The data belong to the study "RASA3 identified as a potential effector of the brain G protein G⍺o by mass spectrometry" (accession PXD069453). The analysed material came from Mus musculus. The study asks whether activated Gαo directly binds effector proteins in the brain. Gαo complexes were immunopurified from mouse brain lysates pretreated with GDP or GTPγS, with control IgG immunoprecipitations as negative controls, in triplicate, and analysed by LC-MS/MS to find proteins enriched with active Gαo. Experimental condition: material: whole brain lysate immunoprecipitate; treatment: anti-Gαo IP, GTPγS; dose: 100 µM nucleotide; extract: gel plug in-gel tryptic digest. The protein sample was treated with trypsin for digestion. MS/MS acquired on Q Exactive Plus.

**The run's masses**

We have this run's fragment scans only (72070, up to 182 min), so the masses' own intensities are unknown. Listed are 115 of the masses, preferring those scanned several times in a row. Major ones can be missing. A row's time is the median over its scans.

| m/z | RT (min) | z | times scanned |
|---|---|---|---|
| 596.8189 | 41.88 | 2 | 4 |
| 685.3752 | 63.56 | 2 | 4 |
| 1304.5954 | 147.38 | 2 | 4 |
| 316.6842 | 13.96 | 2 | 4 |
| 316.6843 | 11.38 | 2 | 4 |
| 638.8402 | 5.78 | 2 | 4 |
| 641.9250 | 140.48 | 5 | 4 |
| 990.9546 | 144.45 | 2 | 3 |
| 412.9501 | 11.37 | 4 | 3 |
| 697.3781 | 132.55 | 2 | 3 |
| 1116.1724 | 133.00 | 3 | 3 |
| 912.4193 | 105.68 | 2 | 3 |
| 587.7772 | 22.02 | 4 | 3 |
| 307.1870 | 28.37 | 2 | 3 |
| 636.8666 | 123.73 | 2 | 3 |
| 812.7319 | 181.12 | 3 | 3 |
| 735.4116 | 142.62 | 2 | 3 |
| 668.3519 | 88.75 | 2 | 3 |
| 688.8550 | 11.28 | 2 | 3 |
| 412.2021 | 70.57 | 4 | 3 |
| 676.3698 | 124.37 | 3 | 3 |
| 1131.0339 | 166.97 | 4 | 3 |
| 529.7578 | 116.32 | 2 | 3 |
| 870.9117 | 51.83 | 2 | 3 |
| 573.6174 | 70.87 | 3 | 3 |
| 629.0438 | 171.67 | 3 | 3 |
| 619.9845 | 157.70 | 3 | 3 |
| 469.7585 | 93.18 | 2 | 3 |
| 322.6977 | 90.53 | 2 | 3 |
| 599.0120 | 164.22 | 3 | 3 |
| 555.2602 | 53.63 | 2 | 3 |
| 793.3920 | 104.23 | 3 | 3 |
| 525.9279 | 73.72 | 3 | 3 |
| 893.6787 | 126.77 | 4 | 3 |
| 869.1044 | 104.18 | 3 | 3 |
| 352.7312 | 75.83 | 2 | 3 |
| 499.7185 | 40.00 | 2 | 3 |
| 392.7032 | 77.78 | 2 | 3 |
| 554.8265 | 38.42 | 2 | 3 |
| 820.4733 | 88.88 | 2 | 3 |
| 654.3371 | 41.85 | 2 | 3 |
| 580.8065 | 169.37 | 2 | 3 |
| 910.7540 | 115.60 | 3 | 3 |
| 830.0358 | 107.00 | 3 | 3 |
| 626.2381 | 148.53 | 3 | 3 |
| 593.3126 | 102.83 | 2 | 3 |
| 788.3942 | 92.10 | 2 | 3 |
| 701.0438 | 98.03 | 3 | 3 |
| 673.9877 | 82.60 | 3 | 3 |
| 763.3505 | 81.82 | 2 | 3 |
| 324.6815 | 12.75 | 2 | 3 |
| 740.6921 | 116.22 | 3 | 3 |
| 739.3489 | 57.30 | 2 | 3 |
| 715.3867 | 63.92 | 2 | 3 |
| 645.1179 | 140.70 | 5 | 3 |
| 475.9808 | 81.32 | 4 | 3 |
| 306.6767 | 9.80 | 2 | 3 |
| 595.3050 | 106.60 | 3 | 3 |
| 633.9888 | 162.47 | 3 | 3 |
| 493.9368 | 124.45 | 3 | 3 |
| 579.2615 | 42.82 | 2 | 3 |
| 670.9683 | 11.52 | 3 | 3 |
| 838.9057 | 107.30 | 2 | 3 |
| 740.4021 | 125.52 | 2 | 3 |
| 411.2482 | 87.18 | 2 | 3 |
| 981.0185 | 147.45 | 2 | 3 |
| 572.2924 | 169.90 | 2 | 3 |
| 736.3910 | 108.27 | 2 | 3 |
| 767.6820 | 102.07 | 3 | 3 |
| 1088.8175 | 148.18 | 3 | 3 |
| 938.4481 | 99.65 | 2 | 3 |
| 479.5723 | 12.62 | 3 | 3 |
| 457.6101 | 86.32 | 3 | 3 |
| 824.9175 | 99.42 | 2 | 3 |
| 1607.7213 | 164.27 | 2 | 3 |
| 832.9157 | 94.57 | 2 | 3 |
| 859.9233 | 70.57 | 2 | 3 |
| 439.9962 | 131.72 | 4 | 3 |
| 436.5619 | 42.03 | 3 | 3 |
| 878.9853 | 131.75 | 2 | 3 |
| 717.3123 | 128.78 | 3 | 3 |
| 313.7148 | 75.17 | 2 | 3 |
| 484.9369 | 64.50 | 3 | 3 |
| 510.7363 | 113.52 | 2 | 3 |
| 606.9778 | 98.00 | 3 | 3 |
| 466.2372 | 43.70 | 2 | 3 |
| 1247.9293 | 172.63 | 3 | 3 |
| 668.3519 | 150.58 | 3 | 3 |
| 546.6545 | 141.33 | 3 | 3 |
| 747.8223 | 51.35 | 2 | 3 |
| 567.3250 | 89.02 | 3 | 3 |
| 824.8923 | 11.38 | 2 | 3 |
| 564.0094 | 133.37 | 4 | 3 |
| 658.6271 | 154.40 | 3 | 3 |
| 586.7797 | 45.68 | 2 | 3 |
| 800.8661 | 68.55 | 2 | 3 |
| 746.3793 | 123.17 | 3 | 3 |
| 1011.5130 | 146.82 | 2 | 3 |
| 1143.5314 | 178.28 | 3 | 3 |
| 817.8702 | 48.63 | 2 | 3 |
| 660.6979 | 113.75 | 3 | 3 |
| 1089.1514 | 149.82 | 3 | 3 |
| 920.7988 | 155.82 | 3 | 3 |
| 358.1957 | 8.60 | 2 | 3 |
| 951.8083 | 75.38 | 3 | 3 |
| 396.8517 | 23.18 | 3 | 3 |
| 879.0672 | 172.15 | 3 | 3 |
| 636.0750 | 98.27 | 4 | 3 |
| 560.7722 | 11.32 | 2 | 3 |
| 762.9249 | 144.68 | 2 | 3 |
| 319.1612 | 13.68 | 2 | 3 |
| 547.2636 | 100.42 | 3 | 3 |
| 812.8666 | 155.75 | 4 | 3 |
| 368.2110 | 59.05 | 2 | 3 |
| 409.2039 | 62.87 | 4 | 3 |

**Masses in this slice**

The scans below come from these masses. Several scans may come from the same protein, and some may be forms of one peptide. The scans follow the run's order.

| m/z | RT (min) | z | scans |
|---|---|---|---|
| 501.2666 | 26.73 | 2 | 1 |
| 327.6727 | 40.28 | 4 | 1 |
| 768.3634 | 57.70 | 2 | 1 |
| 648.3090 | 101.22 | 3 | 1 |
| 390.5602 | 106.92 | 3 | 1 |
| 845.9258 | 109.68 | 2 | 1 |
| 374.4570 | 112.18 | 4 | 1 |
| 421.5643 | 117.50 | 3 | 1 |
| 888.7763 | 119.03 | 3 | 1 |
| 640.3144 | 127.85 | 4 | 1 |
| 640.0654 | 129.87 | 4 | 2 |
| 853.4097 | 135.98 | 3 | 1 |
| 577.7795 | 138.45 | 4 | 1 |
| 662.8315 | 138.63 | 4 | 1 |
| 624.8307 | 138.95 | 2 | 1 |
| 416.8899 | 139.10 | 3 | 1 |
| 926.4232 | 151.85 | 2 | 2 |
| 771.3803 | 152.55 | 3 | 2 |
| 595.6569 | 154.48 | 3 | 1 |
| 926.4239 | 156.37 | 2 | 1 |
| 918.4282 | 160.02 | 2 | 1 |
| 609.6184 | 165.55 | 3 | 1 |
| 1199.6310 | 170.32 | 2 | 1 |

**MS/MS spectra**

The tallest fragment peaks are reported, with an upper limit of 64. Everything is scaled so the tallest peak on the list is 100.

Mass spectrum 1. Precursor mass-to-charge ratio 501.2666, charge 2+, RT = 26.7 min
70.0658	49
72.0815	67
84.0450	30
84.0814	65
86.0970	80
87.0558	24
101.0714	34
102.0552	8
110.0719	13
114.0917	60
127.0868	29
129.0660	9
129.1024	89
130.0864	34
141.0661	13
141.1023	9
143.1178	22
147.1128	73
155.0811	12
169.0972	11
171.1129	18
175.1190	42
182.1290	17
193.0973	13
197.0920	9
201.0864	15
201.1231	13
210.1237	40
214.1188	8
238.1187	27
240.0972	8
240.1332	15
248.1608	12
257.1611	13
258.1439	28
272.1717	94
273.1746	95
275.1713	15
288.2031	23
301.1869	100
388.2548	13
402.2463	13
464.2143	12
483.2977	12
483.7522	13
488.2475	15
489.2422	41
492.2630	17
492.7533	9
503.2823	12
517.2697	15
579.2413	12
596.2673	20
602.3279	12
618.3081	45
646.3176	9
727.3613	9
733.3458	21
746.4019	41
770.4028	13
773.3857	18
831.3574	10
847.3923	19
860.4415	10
Peptide candidates:
  [Acetyl]-VNKDDIQK - 0.90
Protein: Myosin-10 (Myh10, Q61879) (or a close relative)
What each peak is:
Imm-V: 72.08
Imm-Q-NH3: 84.05
Imm-K-NH3: 84.08
Imm-L/I: 86.10
Imm-N: 87.06
Imm-Q: 101.07
a1: 114.09
y1-H2O: 129.10
y1-NH3: 130.09
y1: 147.11
b2-H2O: 238.12
y2-H2O: 257.16
y2-NH3: 258.14
y2: 275.17
y3: 388.25
precursor-H2O++: 492.26
precursor-NH3++: 492.75
y4: 503.28
b5-H2O: 596.27
y5: 618.31
b6: 727.36
y6: 746.40
y7: 860.44

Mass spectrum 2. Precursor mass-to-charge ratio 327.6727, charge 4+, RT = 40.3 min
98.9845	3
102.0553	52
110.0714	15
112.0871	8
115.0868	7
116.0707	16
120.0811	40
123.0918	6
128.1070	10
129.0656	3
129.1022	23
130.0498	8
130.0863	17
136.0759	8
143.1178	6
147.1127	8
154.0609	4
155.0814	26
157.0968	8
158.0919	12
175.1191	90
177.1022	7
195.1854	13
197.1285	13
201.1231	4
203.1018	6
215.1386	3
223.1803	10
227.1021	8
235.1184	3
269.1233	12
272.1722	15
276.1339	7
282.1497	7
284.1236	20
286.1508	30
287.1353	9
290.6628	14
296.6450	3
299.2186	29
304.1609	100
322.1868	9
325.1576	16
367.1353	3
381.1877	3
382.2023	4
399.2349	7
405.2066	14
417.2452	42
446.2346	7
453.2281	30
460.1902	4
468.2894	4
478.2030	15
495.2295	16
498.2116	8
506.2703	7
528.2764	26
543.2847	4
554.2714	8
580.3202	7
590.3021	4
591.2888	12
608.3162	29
Peptide candidates:
  KDHNIPGELER - 0.99
Protein: Myosin-10 (Myh10, Q61879)
What each peak is:
Imm-E: 102.06
Imm-H: 110.07
Imm-R-NH3: 112.09
PG internal: 155.08
y1-NH3: 158.09
y1: 175.12
b2-NH3: 227.10
PGE internal: 284.12
y2-H2O: 286.15
y2-NH3: 287.14
y2: 304.16
DHN internal: 367.14
b3: 381.19
y3-H2O: 399.23
y3: 417.25
b4-NH3: 478.20
b4: 495.23
y4-H2O: 528.28
a5: 580.32
b5-NH3: 591.29
b5: 608.32

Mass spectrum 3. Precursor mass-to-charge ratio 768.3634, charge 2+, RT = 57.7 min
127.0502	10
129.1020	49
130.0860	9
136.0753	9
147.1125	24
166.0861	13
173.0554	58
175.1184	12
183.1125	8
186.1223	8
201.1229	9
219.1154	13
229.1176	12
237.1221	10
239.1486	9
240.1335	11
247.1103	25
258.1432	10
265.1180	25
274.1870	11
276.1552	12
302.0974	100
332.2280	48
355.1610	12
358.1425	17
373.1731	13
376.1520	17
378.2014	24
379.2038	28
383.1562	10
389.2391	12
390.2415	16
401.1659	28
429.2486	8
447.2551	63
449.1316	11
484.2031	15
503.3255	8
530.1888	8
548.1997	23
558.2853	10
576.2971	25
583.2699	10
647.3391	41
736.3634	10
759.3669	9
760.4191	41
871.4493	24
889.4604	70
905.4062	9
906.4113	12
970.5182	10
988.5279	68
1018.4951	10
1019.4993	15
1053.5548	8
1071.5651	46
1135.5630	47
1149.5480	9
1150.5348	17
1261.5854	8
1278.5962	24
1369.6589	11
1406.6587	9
Peptide candidates:
  GDEVM[Oxidation]VELAEN[Deamidated]GKK - 0.99
Protein: Myosin-10 (Myh10, Q61879)
What each peak is:
y1-H2O: 129.10
y1-NH3: 130.09
y1: 147.11
b2: 173.06
GK internal: 186.12
EV-CO internal: 201.12
VM[Oxidation]-CO internal: 219.12
EV internal: 229.12
VM[Oxidation] internal: 247.11
b3: 302.10
y3: 332.23
EVM[Oxidation]-H2O internal: 358.14
a4: 373.17
EVM[Oxidation] internal: 376.15
b4-H2O: 383.16
b4: 401.17
y4: 447.26
b5-CH4SO: 484.20
b5-H2O: 530.19
b5: 548.20
y5-H2O: 558.29
y5: 576.30
b6-CH4SO: 583.27
y6: 647.34
precursor-CH4SO++: 736.36
precursor-H2O++: 759.37
y7: 760.42
y8-H2O: 871.45
y8: 889.46
y9-H2O: 970.52
y9: 988.53
y10-CH4SO: 1071.57
y10: 1135.56

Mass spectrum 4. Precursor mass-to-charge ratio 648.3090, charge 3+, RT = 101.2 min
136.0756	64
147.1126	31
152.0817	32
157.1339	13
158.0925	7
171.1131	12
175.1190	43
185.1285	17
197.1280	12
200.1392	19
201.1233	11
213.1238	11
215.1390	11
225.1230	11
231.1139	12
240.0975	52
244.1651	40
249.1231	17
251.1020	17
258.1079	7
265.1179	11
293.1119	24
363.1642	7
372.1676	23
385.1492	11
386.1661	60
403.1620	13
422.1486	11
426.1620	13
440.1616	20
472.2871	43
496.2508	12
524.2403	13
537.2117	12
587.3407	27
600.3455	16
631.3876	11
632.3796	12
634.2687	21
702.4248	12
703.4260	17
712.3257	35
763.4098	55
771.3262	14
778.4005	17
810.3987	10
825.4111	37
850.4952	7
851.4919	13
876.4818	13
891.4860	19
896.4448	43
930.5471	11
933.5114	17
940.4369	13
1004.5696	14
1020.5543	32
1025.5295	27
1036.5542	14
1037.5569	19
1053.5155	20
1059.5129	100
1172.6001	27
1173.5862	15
Peptide candidates:
  [Acetyl]-HEMPPHIYAISESAYR - 0.85
  another sequence or form - 0.15
Protein: Myosin-10 (Myh10, Q61879)
What each peak is:
Imm-Y: 136.08
a1: 152.08
y1-NH3: 158.09
y1: 175.12
b6++: 386.17
b3-H2O: 422.15
b3: 440.16
y4: 496.25
b8++: 524.24
b4: 537.21
b5: 634.27
y6: 712.33
b6: 771.33
y7: 825.41
y8: 896.44
y9: 1059.51
y10: 1172.60

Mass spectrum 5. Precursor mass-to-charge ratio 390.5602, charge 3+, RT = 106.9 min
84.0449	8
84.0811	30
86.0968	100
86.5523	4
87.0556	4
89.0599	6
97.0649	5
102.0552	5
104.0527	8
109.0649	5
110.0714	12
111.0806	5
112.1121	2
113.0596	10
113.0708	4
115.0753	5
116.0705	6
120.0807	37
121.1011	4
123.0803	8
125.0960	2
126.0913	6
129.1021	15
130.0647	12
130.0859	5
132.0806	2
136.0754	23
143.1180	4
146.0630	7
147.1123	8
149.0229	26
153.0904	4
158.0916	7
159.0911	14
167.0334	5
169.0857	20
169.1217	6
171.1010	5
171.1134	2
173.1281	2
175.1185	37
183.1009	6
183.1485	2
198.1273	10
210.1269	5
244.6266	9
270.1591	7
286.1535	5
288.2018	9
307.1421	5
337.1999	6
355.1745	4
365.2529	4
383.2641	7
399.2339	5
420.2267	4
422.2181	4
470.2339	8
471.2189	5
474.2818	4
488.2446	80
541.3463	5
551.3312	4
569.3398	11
Peptide candidates: no reliable match

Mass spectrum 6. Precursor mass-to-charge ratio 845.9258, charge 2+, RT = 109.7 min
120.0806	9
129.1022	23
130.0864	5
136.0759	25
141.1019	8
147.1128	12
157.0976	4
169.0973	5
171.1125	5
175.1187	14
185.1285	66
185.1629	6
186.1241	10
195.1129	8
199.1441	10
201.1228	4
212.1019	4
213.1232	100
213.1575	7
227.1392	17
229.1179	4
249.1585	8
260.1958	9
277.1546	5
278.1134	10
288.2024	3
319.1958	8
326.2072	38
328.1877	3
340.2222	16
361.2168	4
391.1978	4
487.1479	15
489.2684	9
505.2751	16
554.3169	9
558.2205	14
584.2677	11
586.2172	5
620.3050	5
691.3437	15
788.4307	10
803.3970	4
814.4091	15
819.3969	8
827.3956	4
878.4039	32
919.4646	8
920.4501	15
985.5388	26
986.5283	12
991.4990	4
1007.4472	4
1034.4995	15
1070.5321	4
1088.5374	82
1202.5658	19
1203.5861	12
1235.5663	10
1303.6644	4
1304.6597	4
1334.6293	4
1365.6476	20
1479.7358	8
Peptide candidates:
  [Acetyl]-AVIYNPATQADWTAK - 0.85
  another sequence or form - 0.15
Protein: Myosin-10 (Myh10, Q61879)
What each peak is:
y1-H2O: 129.10
y1-NH3: 130.09
Imm-Y: 136.08
PA-CO internal: 141.10
y1: 147.11
PA internal: 169.10
a2: 185.13
VI-CO internal: 185.16
b2-H2O: 195.11
y2-NH3: 201.12
NP internal: 212.10
b2: 213.12
VI internal: 213.16
IY-CO internal: 249.16
IY internal: 277.15
YN internal: 278.11
y3: 319.20
b3: 326.21
IYN internal: 391.20
b4: 489.27
y4: 505.28
PATQAD internal: 584.27
y5: 620.31
y6: 691.34
y7: 819.40
y8: 920.45
y9: 991.50
y10-H2O: 1070.53
y10: 1088.54
y11: 1202.57
y12: 1365.65

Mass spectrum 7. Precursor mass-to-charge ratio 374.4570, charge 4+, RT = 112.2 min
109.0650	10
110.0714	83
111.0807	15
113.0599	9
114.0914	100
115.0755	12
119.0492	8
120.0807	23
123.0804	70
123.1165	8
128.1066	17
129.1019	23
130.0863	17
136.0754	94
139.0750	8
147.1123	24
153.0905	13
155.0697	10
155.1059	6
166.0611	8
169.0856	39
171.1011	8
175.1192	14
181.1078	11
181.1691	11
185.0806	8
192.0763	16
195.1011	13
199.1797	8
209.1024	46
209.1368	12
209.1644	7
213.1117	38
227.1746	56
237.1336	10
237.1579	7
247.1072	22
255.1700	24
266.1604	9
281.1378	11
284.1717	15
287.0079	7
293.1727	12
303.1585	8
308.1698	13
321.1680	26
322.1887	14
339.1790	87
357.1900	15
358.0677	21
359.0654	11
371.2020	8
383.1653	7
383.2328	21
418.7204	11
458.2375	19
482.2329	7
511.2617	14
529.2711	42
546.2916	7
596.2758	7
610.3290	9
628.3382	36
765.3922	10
Peptide candidates:
  [Acetyl]-VIQYLAHVASSHK - 0.85
  another sequence or form - 0.15
Protein: Myosin-10 (Myh10, Q61879) (or a close relative)
What each peak is:
Imm-H: 110.07
a1: 114.09
y1-H2O: 129.10
y1-NH3: 130.09
Imm-Y: 136.08
y1: 147.11
AH-CO internal: 181.11
AH internal: 209.10
HV-CO internal: 209.14
a2: 227.17
HV internal: 237.13
b2-H2O: 237.16
b2: 255.17
y2-H2O: 266.16
y2: 284.17
AHV internal: 308.17
LAH internal: 322.19
y3: 371.20
ASSH internal: 383.17
b3: 383.23
y8++: 418.72
y4: 458.24
y5-H2O: 511.26
y5: 529.27
b4: 546.29
y6-H2O: 610.33
y6: 628.34
y7: 765.39

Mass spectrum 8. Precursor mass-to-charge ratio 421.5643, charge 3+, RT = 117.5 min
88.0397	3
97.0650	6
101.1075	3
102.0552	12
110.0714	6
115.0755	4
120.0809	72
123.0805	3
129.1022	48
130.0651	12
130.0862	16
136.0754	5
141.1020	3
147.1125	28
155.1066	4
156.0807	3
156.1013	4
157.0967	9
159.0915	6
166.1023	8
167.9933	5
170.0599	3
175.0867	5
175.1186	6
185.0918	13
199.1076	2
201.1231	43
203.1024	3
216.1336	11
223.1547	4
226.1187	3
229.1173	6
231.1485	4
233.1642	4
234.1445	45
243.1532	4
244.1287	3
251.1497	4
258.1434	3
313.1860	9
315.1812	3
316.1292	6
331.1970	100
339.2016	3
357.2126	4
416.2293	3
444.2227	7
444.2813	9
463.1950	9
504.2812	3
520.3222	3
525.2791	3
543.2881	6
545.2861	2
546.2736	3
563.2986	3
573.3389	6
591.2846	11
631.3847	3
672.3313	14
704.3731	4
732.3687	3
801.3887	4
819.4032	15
Peptide candidates:
  DIKWEFIPSK - 0.99
Protein: V-type proton ATPase catalytic subunit A (Atp6v1a, P50516)
What each peak is:
a1: 88.04
Imm-K: 101.11
Imm-E: 102.06
Imm-F: 120.08
y1-H2O: 129.10
y1-NH3: 130.09
y1: 147.11
y3-H2O++: 157.10
Imm-W: 159.09
y3++: 166.10
PS internal: 185.09
a2: 201.12
y2-H2O: 216.13
b2: 229.12
y2: 234.14
y3-H2O: 313.19
KW internal: 315.18
WE internal: 316.13
y3: 331.20
b3-H2O: 339.20
b3: 357.21
KWE internal: 444.22
y4: 444.28
WEF internal: 463.20
b4-H2O: 525.28
b4: 543.29
y5-H2O: 573.34
b5: 672.33
b6-H2O: 801.39
b6: 819.40

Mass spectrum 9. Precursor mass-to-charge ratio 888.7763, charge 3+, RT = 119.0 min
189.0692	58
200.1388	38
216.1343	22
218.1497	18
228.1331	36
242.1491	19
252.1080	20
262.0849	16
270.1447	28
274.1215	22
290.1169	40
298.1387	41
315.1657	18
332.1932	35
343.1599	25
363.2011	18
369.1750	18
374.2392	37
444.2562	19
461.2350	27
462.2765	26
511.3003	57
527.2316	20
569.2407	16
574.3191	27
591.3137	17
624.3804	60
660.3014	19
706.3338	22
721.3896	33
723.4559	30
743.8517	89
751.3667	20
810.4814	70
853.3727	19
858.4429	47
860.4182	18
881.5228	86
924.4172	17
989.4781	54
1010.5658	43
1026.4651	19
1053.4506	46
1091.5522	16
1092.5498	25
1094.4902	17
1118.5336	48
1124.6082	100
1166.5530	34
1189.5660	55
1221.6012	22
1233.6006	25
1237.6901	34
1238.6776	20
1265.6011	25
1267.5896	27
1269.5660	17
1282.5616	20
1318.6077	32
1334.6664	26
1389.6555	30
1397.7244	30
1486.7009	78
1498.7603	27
Peptide candidates:
  FSKVEDM[Oxidation]AELTC[Carbamidomethyl]LNEASVLHNLK - 0.90
Protein: Myosin-10 (Myh10, Q61879) (or a close relative)
What each peak is:
b3: 363.20
y3: 374.24
b4-H2O: 444.26
b4: 462.28
y4: 511.30
b9++: 527.23
b5: 591.31
y5: 624.38
b6: 706.33
y6: 723.46
y7: 810.48
b7: 853.37
b8-CH4SO: 860.42
y8: 881.52
b8: 924.42
y9: 1010.57
b9: 1053.45
y10: 1124.61
b10: 1166.55
y11: 1237.69
b11: 1267.59
y12: 1397.72
y13: 1498.76
Probably mixed in: GMTPAEAEMHFLENAK (2+), giving b2 189.07, y2 218.15, b3 290.12, y3 332.19, y4 461.24, y5 574.32, y6 721.39, y7 858.44, y9 1118.53, y10 1189.57, y11 1318.61, y12 1389.66, y13 1486.70

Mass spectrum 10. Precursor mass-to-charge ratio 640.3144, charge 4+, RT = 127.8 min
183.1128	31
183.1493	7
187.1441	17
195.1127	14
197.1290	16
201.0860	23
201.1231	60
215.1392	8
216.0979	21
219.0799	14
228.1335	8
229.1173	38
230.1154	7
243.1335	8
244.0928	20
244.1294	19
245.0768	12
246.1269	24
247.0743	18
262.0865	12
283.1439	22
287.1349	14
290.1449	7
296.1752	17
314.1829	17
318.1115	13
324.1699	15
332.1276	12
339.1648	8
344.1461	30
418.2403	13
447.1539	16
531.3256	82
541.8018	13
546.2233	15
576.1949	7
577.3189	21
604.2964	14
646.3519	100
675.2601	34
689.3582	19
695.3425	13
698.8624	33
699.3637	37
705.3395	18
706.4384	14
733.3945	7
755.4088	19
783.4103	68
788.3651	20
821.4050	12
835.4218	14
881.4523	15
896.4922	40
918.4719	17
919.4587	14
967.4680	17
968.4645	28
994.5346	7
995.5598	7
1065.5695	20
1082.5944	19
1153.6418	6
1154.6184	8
Peptide candidates:
  VEDMAELTC[Carbamidomethyl]LNEASVLHN[Deamidated]LKDR - 0.99
Protein: Myosin-10 (Myh10, Q61879)
What each peak is:
LT-CO internal: 187.14
LT-H2O internal: 197.13
AE internal: 201.09
a2: 201.12
LT internal: 215.14
NE-CO internal: 216.10
DM-CO internal: 219.08
LN internal: 228.13
b2: 229.12
EL internal: 243.13
NE internal: 244.09
KD internal: 244.13
ED internal: 245.08
DM internal: 247.07
TC[Carbamidomethyl] internal: 262.09
y2: 290.14
DMA internal: 318.11
MAE internal: 332.13
b3: 344.15
y3: 418.24
EDMA internal: 447.15
y4: 531.33
y9++: 541.80
b5: 546.22
y10++: 577.32
y5: 646.35
b6: 675.26
y18+++: 695.34
y12++: 698.86
y12++ iso1: 699.36
y13++: 755.41
y6: 783.41
y14++: 835.42
y7: 896.49
y8: 995.56
y9-NH3: 1065.57
y9: 1082.59
y10: 1153.64

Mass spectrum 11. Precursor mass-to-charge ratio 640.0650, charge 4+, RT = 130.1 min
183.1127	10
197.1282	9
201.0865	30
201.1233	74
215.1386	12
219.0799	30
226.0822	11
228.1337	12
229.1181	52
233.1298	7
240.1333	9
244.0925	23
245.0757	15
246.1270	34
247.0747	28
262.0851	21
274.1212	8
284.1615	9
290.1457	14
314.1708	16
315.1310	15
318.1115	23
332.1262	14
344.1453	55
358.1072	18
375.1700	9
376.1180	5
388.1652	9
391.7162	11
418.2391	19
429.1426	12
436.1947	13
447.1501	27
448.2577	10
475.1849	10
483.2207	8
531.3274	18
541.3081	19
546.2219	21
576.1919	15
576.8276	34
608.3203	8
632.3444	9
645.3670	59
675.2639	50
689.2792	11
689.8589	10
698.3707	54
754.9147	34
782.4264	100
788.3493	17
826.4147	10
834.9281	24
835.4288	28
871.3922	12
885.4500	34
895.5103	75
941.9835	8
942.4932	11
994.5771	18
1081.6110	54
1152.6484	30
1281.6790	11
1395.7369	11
Compared with scan 10, the neutral mass is about 1.00 Da lighter. Recurring here: that scan's b2, b3, b5, b6, y2, y3 and y4. Moved by the same mass: scan 10's y5 to 645.37, y6 to 782.43, y7 to 895.51, y8 to 994.58, y9 to 1081.61.
Peptide candidates:
  VEDMAELTC[Carbamidomethyl]LNEASVLHNLKDR - 0.99
Protein: Myosin-10 (Myh10, Q61879)
What each peak is:
LT-H2O internal: 197.13
AE internal: 201.09
a2: 201.12
LT internal: 215.14
DM-CO internal: 219.08
NE-H2O internal: 226.08
LN internal: 228.13
b2: 229.12
NE internal: 244.09
ED internal: 245.08
C[Carbamidomethyl]L-CO internal: 246.13
DM internal: 247.07
TC[Carbamidomethyl] internal: 262.09
C[Carbamidomethyl]L internal: 274.12
y2: 290.15
AEL internal: 314.17
NEA internal: 315.13
DMA internal: 318.11
MAE internal: 332.13
b3: 344.15
EDM-H2O internal: 358.11
LTC[Carbamidomethyl] internal: 375.17
EDM internal: 376.12
C[Carbamidomethyl]LN internal: 388.17
y6++: 391.72
y3: 418.24
y7++: 448.26
b4: 475.18
y4: 531.33
y9++: 541.31
b5: 546.22
y10++: 576.83
y11-H2O++: 632.34
y5: 645.37
b6: 675.26
y12-NH3++: 689.86
y12++: 698.37
y13++: 754.91
y6: 782.43
b7: 788.35
y14-NH3++: 826.41
y14++: 834.93
y14++ iso1: 835.43
b8-H2O: 871.39
y15++: 885.45
y7: 895.51
y8: 994.58
y9: 1081.61
y10: 1152.65
y11: 1281.68
y12: 1395.74

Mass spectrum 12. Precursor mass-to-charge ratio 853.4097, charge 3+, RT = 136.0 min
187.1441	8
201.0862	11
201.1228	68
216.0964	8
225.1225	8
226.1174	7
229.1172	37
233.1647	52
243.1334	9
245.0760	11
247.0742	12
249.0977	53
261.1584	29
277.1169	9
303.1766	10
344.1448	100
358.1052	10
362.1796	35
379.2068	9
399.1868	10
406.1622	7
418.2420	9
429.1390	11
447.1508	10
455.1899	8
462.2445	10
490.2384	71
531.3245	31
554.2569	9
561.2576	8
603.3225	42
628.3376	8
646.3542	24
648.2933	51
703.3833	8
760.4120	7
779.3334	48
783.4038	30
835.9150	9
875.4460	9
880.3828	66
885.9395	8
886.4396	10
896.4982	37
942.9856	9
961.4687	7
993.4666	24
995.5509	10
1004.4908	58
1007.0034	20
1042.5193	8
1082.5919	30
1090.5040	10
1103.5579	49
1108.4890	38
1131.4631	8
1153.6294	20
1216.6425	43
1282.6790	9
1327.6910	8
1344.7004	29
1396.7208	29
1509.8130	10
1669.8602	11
The same neutral mass as scan 10, at another charge, but 8 min later. Shared peaks include scan 10's y3, y4, y5, y6, y7, y8, y9 and y10.
Peptide candidates:
  VEDMAELTC[Carbamidomethyl]LNEASVLHN[Deamidated]LKDR - 0.99
Protein: Myosin-10 (Myh10, Q61879)
What each peak is:
a2: 201.12
b2: 229.12
b3: 344.14
y3: 418.24
EDMA internal: 447.15
y4: 531.32
y5-H2O: 628.34
y5: 646.35
y6: 783.40
y15++: 885.94
y15++ iso1: 886.44
y7: 896.50
y8: 995.55
y17++: 1007.00
y18++: 1042.52
y9: 1082.59
y10: 1153.63
y11: 1282.68
y12: 1396.72
y13: 1509.81
y14: 1669.86

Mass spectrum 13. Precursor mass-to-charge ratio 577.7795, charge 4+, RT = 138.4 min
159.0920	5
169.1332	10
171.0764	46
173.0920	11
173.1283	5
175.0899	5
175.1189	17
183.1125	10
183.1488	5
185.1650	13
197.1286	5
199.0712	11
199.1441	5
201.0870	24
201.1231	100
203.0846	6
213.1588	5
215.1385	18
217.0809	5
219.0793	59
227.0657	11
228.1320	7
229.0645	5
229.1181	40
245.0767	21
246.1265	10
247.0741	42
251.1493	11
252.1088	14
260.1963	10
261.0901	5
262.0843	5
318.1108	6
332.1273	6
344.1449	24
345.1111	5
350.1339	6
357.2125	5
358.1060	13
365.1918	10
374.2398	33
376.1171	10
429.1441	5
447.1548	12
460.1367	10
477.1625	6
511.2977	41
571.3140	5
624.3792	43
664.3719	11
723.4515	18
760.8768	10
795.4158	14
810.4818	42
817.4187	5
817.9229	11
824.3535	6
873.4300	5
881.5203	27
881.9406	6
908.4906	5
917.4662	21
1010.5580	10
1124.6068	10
Peptide candidates: no confident match

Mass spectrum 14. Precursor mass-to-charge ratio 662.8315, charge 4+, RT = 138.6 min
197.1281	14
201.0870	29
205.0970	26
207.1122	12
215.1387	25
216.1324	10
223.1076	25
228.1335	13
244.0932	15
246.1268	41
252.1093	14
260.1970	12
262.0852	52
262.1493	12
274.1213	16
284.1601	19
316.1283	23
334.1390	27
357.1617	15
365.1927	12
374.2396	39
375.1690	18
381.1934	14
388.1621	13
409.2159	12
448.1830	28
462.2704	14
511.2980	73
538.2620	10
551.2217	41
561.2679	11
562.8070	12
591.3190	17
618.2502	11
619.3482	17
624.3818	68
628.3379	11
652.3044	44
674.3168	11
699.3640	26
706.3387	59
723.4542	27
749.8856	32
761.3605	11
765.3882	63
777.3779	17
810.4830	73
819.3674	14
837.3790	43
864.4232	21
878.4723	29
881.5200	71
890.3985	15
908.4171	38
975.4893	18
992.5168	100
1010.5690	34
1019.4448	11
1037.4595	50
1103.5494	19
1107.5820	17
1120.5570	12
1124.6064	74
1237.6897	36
Compared with scan 9, this peptide measures about 16.01 Da lighter. The peaks in common include that scan's y4, y5, y6, y7, y8, y9, y10 and y11. Shifted by that mass: that scan's b7 to 837.38, b8 to 908.42, b9 to 1037.46.
Peptide candidates:
  FSKVEDMAELTC[Carbamidomethyl]LNEASVLHNLK - 0.99
Protein: Myosin-10 (Myh10, Q61879) (or a close relative)
What each peak is:
LT-H2O internal: 197.13
AE internal: 201.09
a2: 207.11
LT internal: 215.14
SK internal: 216.13
LN internal: 228.13
NE internal: 244.09
C[Carbamidomethyl]L-CO internal: 246.13
HN internal: 252.11
y2: 260.20
TC[Carbamidomethyl] internal: 262.09
C[Carbamidomethyl]L internal: 274.12
LTC[Carbamidomethyl]-H2O internal: 357.16
LHN internal: 365.19
y3: 374.24
LTC[Carbamidomethyl] internal: 375.17
C[Carbamidomethyl]LN internal: 388.16
b4: 462.27
y4: 511.30
y10++: 562.81
b5: 591.32
y11++: 619.35
y5: 624.38
y12++: 699.36
b6: 706.34
y6: 723.45
y13++: 749.89
y7: 810.48
b7-H2O: 819.37
b7: 837.38
y8: 881.52
b8: 908.42
y9: 1010.57
b9-H2O: 1019.44
b9: 1037.46
y10-NH3: 1107.58
y10: 1124.61
y11: 1237.69

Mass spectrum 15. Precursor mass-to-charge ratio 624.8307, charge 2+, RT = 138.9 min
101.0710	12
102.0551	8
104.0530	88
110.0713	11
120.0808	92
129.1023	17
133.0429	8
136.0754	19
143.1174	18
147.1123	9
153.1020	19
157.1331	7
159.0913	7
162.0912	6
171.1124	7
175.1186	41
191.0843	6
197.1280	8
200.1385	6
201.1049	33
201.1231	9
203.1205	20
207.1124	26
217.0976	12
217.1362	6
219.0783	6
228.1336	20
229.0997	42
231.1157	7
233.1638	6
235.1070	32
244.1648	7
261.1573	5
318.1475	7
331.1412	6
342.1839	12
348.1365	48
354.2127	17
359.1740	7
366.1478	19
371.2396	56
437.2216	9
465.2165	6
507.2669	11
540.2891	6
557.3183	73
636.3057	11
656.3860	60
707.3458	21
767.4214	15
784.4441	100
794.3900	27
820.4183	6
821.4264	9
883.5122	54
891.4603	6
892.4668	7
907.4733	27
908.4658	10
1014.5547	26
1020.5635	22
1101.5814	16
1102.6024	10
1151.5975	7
Peptide candidates:
  FSMVQVWPVR - 0.99
Protein: V-type proton ATPase catalytic subunit A (Atp6v1a, P50516)
What each peak is:
Imm-Q: 101.07
Imm-M: 104.05
Imm-F: 120.08
Imm-W: 159.09
y1: 175.12
SM-CO internal: 191.08
PV internal: 197.13
VQ-CO internal: 200.14
MV-CO internal: 203.12
a2: 207.11
b2-H2O: 217.10
SM internal: 219.08
VQ internal: 228.13
MV internal: 231.12
b2: 235.11
SMV internal: 318.15
b3-H2O: 348.14
y3-NH3: 354.21
MVQ internal: 359.17
b3: 366.15
y3: 371.24
a4: 437.22
b4: 465.22
y4-NH3: 540.29
y4: 557.32
y5: 656.39
y6-NH3: 767.42
y6: 784.44
y7: 883.51
y8: 1014.55
y9: 1101.58

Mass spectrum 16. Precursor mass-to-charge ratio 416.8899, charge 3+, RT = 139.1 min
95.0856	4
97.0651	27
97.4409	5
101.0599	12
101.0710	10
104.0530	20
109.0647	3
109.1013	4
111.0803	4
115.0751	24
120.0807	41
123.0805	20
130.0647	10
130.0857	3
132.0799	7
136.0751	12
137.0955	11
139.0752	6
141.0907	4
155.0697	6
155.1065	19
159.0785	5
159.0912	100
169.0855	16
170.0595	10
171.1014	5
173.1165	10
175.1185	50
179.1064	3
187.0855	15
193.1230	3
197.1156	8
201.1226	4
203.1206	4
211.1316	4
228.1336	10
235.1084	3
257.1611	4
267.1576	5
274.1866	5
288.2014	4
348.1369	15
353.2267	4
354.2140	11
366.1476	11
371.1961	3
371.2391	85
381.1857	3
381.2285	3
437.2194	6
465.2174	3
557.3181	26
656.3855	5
The same neutral mass as scan 15, at another charge and at about the same time. Shared peaks include that scan's b2, b3, b4, y1, y3, y4 and y5.
Peptide candidates:
  FSMVQVWPVR - 0.99
Protein: V-type proton ATPase catalytic subunit A (Atp6v1a, P50516)
What each peak is:
Imm-Q: 101.07
Imm-M: 104.05
Imm-F: 120.08
Imm-W: 159.09
y1: 175.12
VQ internal: 228.13
b2: 235.11
y2-NH3: 257.16
y2: 274.19
b3-H2O: 348.14
y3-H2O: 353.23
y3-NH3: 354.21
b3: 366.15
y3: 371.24
a4: 437.22
b4: 465.22
y4: 557.32
y5: 656.39

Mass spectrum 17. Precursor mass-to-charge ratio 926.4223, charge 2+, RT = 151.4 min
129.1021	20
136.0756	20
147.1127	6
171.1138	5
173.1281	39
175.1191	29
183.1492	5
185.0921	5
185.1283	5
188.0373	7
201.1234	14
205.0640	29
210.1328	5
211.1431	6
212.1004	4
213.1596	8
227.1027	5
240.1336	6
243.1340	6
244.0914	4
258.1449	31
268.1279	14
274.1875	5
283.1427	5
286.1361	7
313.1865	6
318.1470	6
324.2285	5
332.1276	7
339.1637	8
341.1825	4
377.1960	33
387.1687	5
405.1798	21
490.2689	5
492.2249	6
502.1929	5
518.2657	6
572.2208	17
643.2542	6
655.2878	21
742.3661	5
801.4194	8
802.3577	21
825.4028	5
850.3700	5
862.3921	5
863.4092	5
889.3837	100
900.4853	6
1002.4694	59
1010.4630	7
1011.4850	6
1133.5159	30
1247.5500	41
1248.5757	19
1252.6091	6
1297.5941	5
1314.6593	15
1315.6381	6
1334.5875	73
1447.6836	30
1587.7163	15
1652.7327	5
Peptide candidates:
  TVGM[Oxidation]LSNMISFYDMAR - 0.99
Protein: V-type proton ATPase catalytic subunit A (Atp6v1a, P50516)
What each peak is:
Imm-Y: 136.08
a2: 173.13
y1: 175.12
b2: 201.12
GM[Oxidation] internal: 205.06
b3-H2O: 240.13
b3: 258.14
GM[Oxidation]L internal: 318.15
b4-CH4SO: 341.18
y3: 377.20
b4-H2O: 387.17
b4: 405.18
a5: 490.27
y4: 492.22
b5: 518.27
y5: 655.29
y6: 802.36
b8: 850.37
y7: 889.38
y8: 1002.47
y9: 1133.52
y10: 1247.55
y11: 1334.59
y12: 1447.68

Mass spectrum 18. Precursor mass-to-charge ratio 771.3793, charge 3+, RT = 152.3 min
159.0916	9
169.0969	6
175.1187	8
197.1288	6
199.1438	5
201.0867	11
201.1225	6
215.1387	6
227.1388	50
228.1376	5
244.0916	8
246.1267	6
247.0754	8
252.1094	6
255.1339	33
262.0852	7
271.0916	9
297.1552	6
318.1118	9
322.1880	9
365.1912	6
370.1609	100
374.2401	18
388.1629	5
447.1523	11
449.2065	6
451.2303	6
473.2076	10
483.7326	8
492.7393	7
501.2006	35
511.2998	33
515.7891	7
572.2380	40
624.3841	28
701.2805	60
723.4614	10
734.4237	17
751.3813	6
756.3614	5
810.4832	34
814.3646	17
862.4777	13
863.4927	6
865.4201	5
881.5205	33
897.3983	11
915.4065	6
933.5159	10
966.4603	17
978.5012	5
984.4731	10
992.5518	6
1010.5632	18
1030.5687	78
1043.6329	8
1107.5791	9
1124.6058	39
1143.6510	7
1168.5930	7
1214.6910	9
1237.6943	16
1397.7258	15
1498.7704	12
Against scan 14, this peptide measures about 336.18 Da lighter. The peaks in common include scan 14's y3, y4, y5, y7, y8, y9, y10 and y11. Moved by the same mass: that scan's b5 to 255.13 (b2 here), b6 to 370.16 (b3 here), b7 to 501.20 (b4 here), b8 to 572.24 (b5 here), b9 to 701.28 (b6 here).
Peptide candidates:
  [Delta:H(2)C(2)]-VEDMAELTC[Carbamidomethyl]LNEASVLHNLK - 0.90
Protein: Myosin-10 (Myh10, Q61879) (or a close relative)
What each peak is:
LT-H2O internal: 197.13
AE internal: 201.09
LT internal: 215.14
a2: 227.14
NE internal: 244.09
DM internal: 247.08
HN internal: 252.11
b2: 255.13
TC[Carbamidomethyl] internal: 262.09
DMA internal: 318.11
LHN internal: 365.19
b3: 370.16
y3: 374.24
C[Carbamidomethyl]LN internal: 388.16
EDMA internal: 447.15
a4: 473.21
b4: 501.20
y4: 511.30
b5: 572.24
y5: 624.38
b6: 701.28
y7: 810.48
b7: 814.36
y8: 881.52
b8-H2O: 897.40
b8: 915.41
y9-H2O: 992.55
y9: 1010.56
y10-NH3: 1107.58
y10: 1124.61
y11: 1237.69
y12: 1397.73
y13: 1498.77

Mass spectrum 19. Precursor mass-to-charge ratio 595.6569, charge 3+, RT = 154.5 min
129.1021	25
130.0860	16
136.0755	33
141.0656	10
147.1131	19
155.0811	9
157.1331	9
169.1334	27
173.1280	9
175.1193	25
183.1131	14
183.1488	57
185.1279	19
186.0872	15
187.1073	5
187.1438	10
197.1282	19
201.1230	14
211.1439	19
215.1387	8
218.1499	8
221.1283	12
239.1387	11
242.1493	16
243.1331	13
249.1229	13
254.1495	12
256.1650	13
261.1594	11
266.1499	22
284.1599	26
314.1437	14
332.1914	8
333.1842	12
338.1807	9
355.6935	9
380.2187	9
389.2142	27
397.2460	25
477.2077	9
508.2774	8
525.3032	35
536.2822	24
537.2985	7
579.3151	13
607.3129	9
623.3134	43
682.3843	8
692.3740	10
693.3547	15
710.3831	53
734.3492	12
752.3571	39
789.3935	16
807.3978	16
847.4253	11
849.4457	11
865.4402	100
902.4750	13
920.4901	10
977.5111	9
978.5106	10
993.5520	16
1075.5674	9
Peptide candidates:
  [Acetyl]-QLLQANPILESFGNAK - 0.80
  another sequence or form - 0.20
Protein: Myosin-10 (Myh10, Q61879), if the peptide is right
What each peak is:
y1-H2O: 129.10
y1-NH3: 130.09
y1: 147.11
PI-CO internal: 183.15
AN internal: 186.09
y2-NH3: 201.12
PI internal: 211.14
LE-CO internal: 215.14
y2: 218.15
LQ internal: 242.15
LE internal: 243.13
a2: 256.17
b2-H2O: 266.15
b2: 284.16
QAN internal: 314.14
y3: 332.19
b3-NH3: 380.22
y4: 389.21
b3: 397.25
b4-NH3: 508.28
b4: 525.30
y5: 536.28
b5-NH3: 579.32
y6: 623.31
a6: 682.38
b6-H2O: 692.37
b6-NH3: 693.35
b6: 710.38
y7-H2O: 734.35
y7: 752.36
y8-H2O: 847.43
y8: 865.44

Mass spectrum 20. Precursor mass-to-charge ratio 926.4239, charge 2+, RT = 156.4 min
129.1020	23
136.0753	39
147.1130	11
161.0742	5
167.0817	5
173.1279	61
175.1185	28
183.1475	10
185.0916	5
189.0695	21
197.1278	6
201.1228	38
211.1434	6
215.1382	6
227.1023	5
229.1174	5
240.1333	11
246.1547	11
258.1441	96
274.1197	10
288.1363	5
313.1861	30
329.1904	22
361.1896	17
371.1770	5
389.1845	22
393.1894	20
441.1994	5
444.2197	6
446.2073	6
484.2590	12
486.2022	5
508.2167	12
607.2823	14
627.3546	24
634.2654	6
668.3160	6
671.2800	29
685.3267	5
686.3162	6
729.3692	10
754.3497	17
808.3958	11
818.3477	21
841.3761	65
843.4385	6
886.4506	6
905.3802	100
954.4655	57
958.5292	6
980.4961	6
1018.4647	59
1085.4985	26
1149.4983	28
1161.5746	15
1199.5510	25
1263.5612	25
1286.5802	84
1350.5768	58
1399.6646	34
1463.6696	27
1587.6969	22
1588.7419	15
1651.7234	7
The same precursor as scan 17, but 5 min later. A modification may sit on another residue here, which would move the fragments between the two sites. Shared peaks include that scan's b2, b3 and y1.
Peptide candidates:
  TVGMLSNMISFYDM[Oxidation]AR - 0.99
Protein: V-type proton ATPase catalytic subunit A (Atp6v1a, P50516)
What each peak is:
Imm-Y: 136.08
GM-CO internal: 161.07
a2: 173.13
y1: 175.12
GM internal: 189.07
b2: 201.12
b3-H2O: 240.13
y2: 246.15
b3: 258.14
VGM internal: 288.14
y3-CH4SO: 329.19
a4: 361.19
b4-H2O: 371.18
b4: 389.18
y3: 393.19
y4-CH4SO: 444.22
MLSN internal: 446.21
b5-H2O: 484.26
y4: 508.22
y5-CH4SO: 607.28
y5: 671.28
b7-H2O: 685.33
b7-NH3: 686.32
y6-CH4SO: 754.35
y6: 818.35
y7-CH4SO: 841.38
y7: 905.38
y8-CH4SO: 954.47
y8: 1018.46
y9-CH4SO: 1085.50
y9: 1149.50
y10-CH4SO: 1199.55
y11-CH4SO: 1286.58
y11: 1350.58
y12-CH4SO: 1399.66
y12: 1463.67
y14: 1651.72

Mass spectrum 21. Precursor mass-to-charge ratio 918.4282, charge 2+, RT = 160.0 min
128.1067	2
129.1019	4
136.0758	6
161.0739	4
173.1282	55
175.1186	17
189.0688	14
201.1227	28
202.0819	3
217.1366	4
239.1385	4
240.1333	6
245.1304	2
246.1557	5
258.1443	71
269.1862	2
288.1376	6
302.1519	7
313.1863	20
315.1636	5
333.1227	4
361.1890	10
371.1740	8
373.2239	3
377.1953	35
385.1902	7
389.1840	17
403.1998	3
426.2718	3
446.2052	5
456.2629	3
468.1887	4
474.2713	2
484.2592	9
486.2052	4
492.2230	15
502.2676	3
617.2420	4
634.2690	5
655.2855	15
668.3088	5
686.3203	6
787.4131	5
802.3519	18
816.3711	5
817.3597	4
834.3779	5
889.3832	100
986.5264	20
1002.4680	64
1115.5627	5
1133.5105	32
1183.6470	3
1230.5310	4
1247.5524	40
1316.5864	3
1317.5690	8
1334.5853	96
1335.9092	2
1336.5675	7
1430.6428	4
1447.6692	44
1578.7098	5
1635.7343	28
Relative to scan 17, this peptide measures about 15.99 Da lighter. The peaks in common include that scan's y5, y6, y7, y8, y9, y10, y11 and y12. Shifted by that mass: that scan's b4 to 389.18, b5 to 502.27, b8 to 834.38.
Peptide candidates:
  TVGMLSNMISFYDMAR - 0.99
Protein: V-type proton ATPase catalytic subunit A (Atp6v1a, P50516)
What each peak is:
Imm-Y: 136.08
GM-CO internal: 161.07
a2: 173.13
y1: 175.12
GM internal: 189.07
b2: 201.12
SN internal: 202.08
ML-CO internal: 217.14
b3-H2O: 240.13
ML internal: 245.13
y2: 246.16
b3: 258.14
VGM internal: 288.14
GML internal: 302.15
LSN internal: 315.16
SNM internal: 333.12
a4: 361.19
b4-H2O: 371.17
y3: 377.20
b4: 389.18
MLSN internal: 446.21
a5: 474.27
b5-H2O: 484.26
y4: 492.22
b5: 502.27
y5: 655.29
b7-NH3: 686.32
y6: 802.35
b8-H2O: 816.37
b8-NH3: 817.36
b8: 834.38
y7: 889.38
y8: 1002.47
y9: 1133.51
y10-NH3: 1230.53
y10: 1247.55
y11-NH3: 1317.57
y11: 1334.59
y12-NH3: 1430.64
y12: 1447.67
y13: 1578.71
y14: 1635.73

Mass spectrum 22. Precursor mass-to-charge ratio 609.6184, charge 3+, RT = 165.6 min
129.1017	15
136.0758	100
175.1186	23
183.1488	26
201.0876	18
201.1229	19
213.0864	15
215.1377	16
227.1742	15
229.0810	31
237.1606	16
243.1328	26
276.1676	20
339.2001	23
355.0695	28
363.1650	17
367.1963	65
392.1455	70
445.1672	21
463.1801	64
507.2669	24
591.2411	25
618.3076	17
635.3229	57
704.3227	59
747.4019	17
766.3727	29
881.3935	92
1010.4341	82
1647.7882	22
Peptide candidates:
  [Acetyl]-ADYAQLLEDMQNAFR - 0.90
Protein: V-type proton ATPase catalytic subunit A (Atp6v1a, P50516)
What each peak is:
Imm-Y: 136.08
y1: 175.12
a2: 201.09
LE-CO internal: 215.14
LL internal: 227.17
b2: 229.08
LE internal: 243.13
YAQ internal: 363.17
b3: 392.15
b4-H2O: 445.17
b4: 463.18
y4: 507.27
b5: 591.24
y5-NH3: 618.31
y5: 635.32
b6: 704.32
y6: 766.37
y7: 881.39
y8: 1010.43

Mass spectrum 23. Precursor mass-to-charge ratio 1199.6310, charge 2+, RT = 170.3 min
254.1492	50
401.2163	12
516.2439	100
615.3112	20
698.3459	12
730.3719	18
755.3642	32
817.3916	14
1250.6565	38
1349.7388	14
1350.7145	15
Peptide candidates:
  [Delta:H(2)C(2)]-INFDVTGYIVGANIETYLLEK - 0.40
  another sequence or form - 0.60
Protein: Myosin-10 (Myh10, Q61879) (or a close relative), if the peptide is right
What each peak is:
b2: 254.15
b3: 401.22
b4: 516.24
b5: 615.31
b6-H2O: 698.35
b7-H2O: 755.36
y11: 1250.66

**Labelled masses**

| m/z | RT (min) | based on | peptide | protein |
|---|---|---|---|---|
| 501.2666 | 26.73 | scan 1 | [Acetyl]-VNKDDIQK | Myh10 (or a close relative) |
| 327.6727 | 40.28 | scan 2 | KDHNIPGELER | Myh10 |
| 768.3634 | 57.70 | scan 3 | GDEVM[Oxidation]VELAEN[Deamidated]GKK | Myh10 |
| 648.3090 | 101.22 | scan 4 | [Acetyl]-HEMPPHIYAISESAYR | Myh10 |
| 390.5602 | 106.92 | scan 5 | unassigned | - |
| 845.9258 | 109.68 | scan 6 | [Acetyl]-AVIYNPATQADWTAK | Myh10 |
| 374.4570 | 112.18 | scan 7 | [Acetyl]-VIQYLAHVASSHK | Myh10 (or a close relative) |
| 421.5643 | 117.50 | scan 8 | DIKWEFIPSK | Atp6v1a |
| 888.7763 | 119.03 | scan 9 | FSKVEDM[Oxidation]AELTC[Carbamidomethyl]LNEASVLHNLK | Myh10 (or a close relative) |
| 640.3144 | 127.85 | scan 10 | VEDMAELTC[Carbamidomethyl]LNEASVLHN[Deamidated]LKDR | Myh10 |
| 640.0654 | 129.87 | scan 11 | VEDMAELTC[Carbamidomethyl]LNEASVLHNLKDR | Myh10 |
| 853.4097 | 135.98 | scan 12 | VEDMAELTC[Carbamidomethyl]LNEASVLHN[Deamidated]LKDR | Myh10 |
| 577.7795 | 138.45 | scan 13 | unassigned | - |
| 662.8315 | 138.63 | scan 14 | FSKVEDMAELTC[Carbamidomethyl]LNEASVLHNLK | Myh10 (or a close relative) |
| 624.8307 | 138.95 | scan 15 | FSMVQVWPVR | Atp6v1a |
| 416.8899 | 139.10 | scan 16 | FSMVQVWPVR | Atp6v1a |
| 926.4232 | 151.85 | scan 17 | TVGM[Oxidation]LSNMISFYDMAR | Atp6v1a |
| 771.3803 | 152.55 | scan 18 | [Delta:H(2)C(2)]-VEDMAELTC[Carbamidomethyl]LNEASVLHNLK | Myh10 (or a close relative) |
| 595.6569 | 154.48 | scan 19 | [Acetyl]-QLLQANPILESFGNAK (uncertain) | Myh10, if the peptide is right |
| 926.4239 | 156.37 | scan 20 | TVGMLSNMISFYDM[Oxidation]AR | Atp6v1a |
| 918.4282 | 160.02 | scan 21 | TVGMLSNMISFYDMAR | Atp6v1a |
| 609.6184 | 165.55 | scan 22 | [Acetyl]-ADYAQLLEDMQNAFR | Atp6v1a |
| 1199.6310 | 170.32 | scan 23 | [Delta:H(2)C(2)]-INFDVTGYIVGANIETYLLEK (only a guess) | Myh10 (or a close relative), if the peptide is right |

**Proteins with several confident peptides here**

- Scans 1, 2, 3, 4, 6, 7, 9, 10, 11, 12, 14 and 18: 9 peptides of Myosin-10 (Myh10, Q61879). These scans cover residues 19-33, 55-68, 71-78, 84-108, 148-163, 191-203 and 206-216 of its 1976 residues. 4 of the peptides could also come from a close relative. Scans 19 and 23 may belong here too.
- Scans 8, 15, 16, 17, 20, 21 and 22: 4 peptides of V-type proton ATPase catalytic subunit A (Atp6v1a, P50516). These scans cover residues 130-139, 203-212, 537-552 and 599-613 of its 617 residues.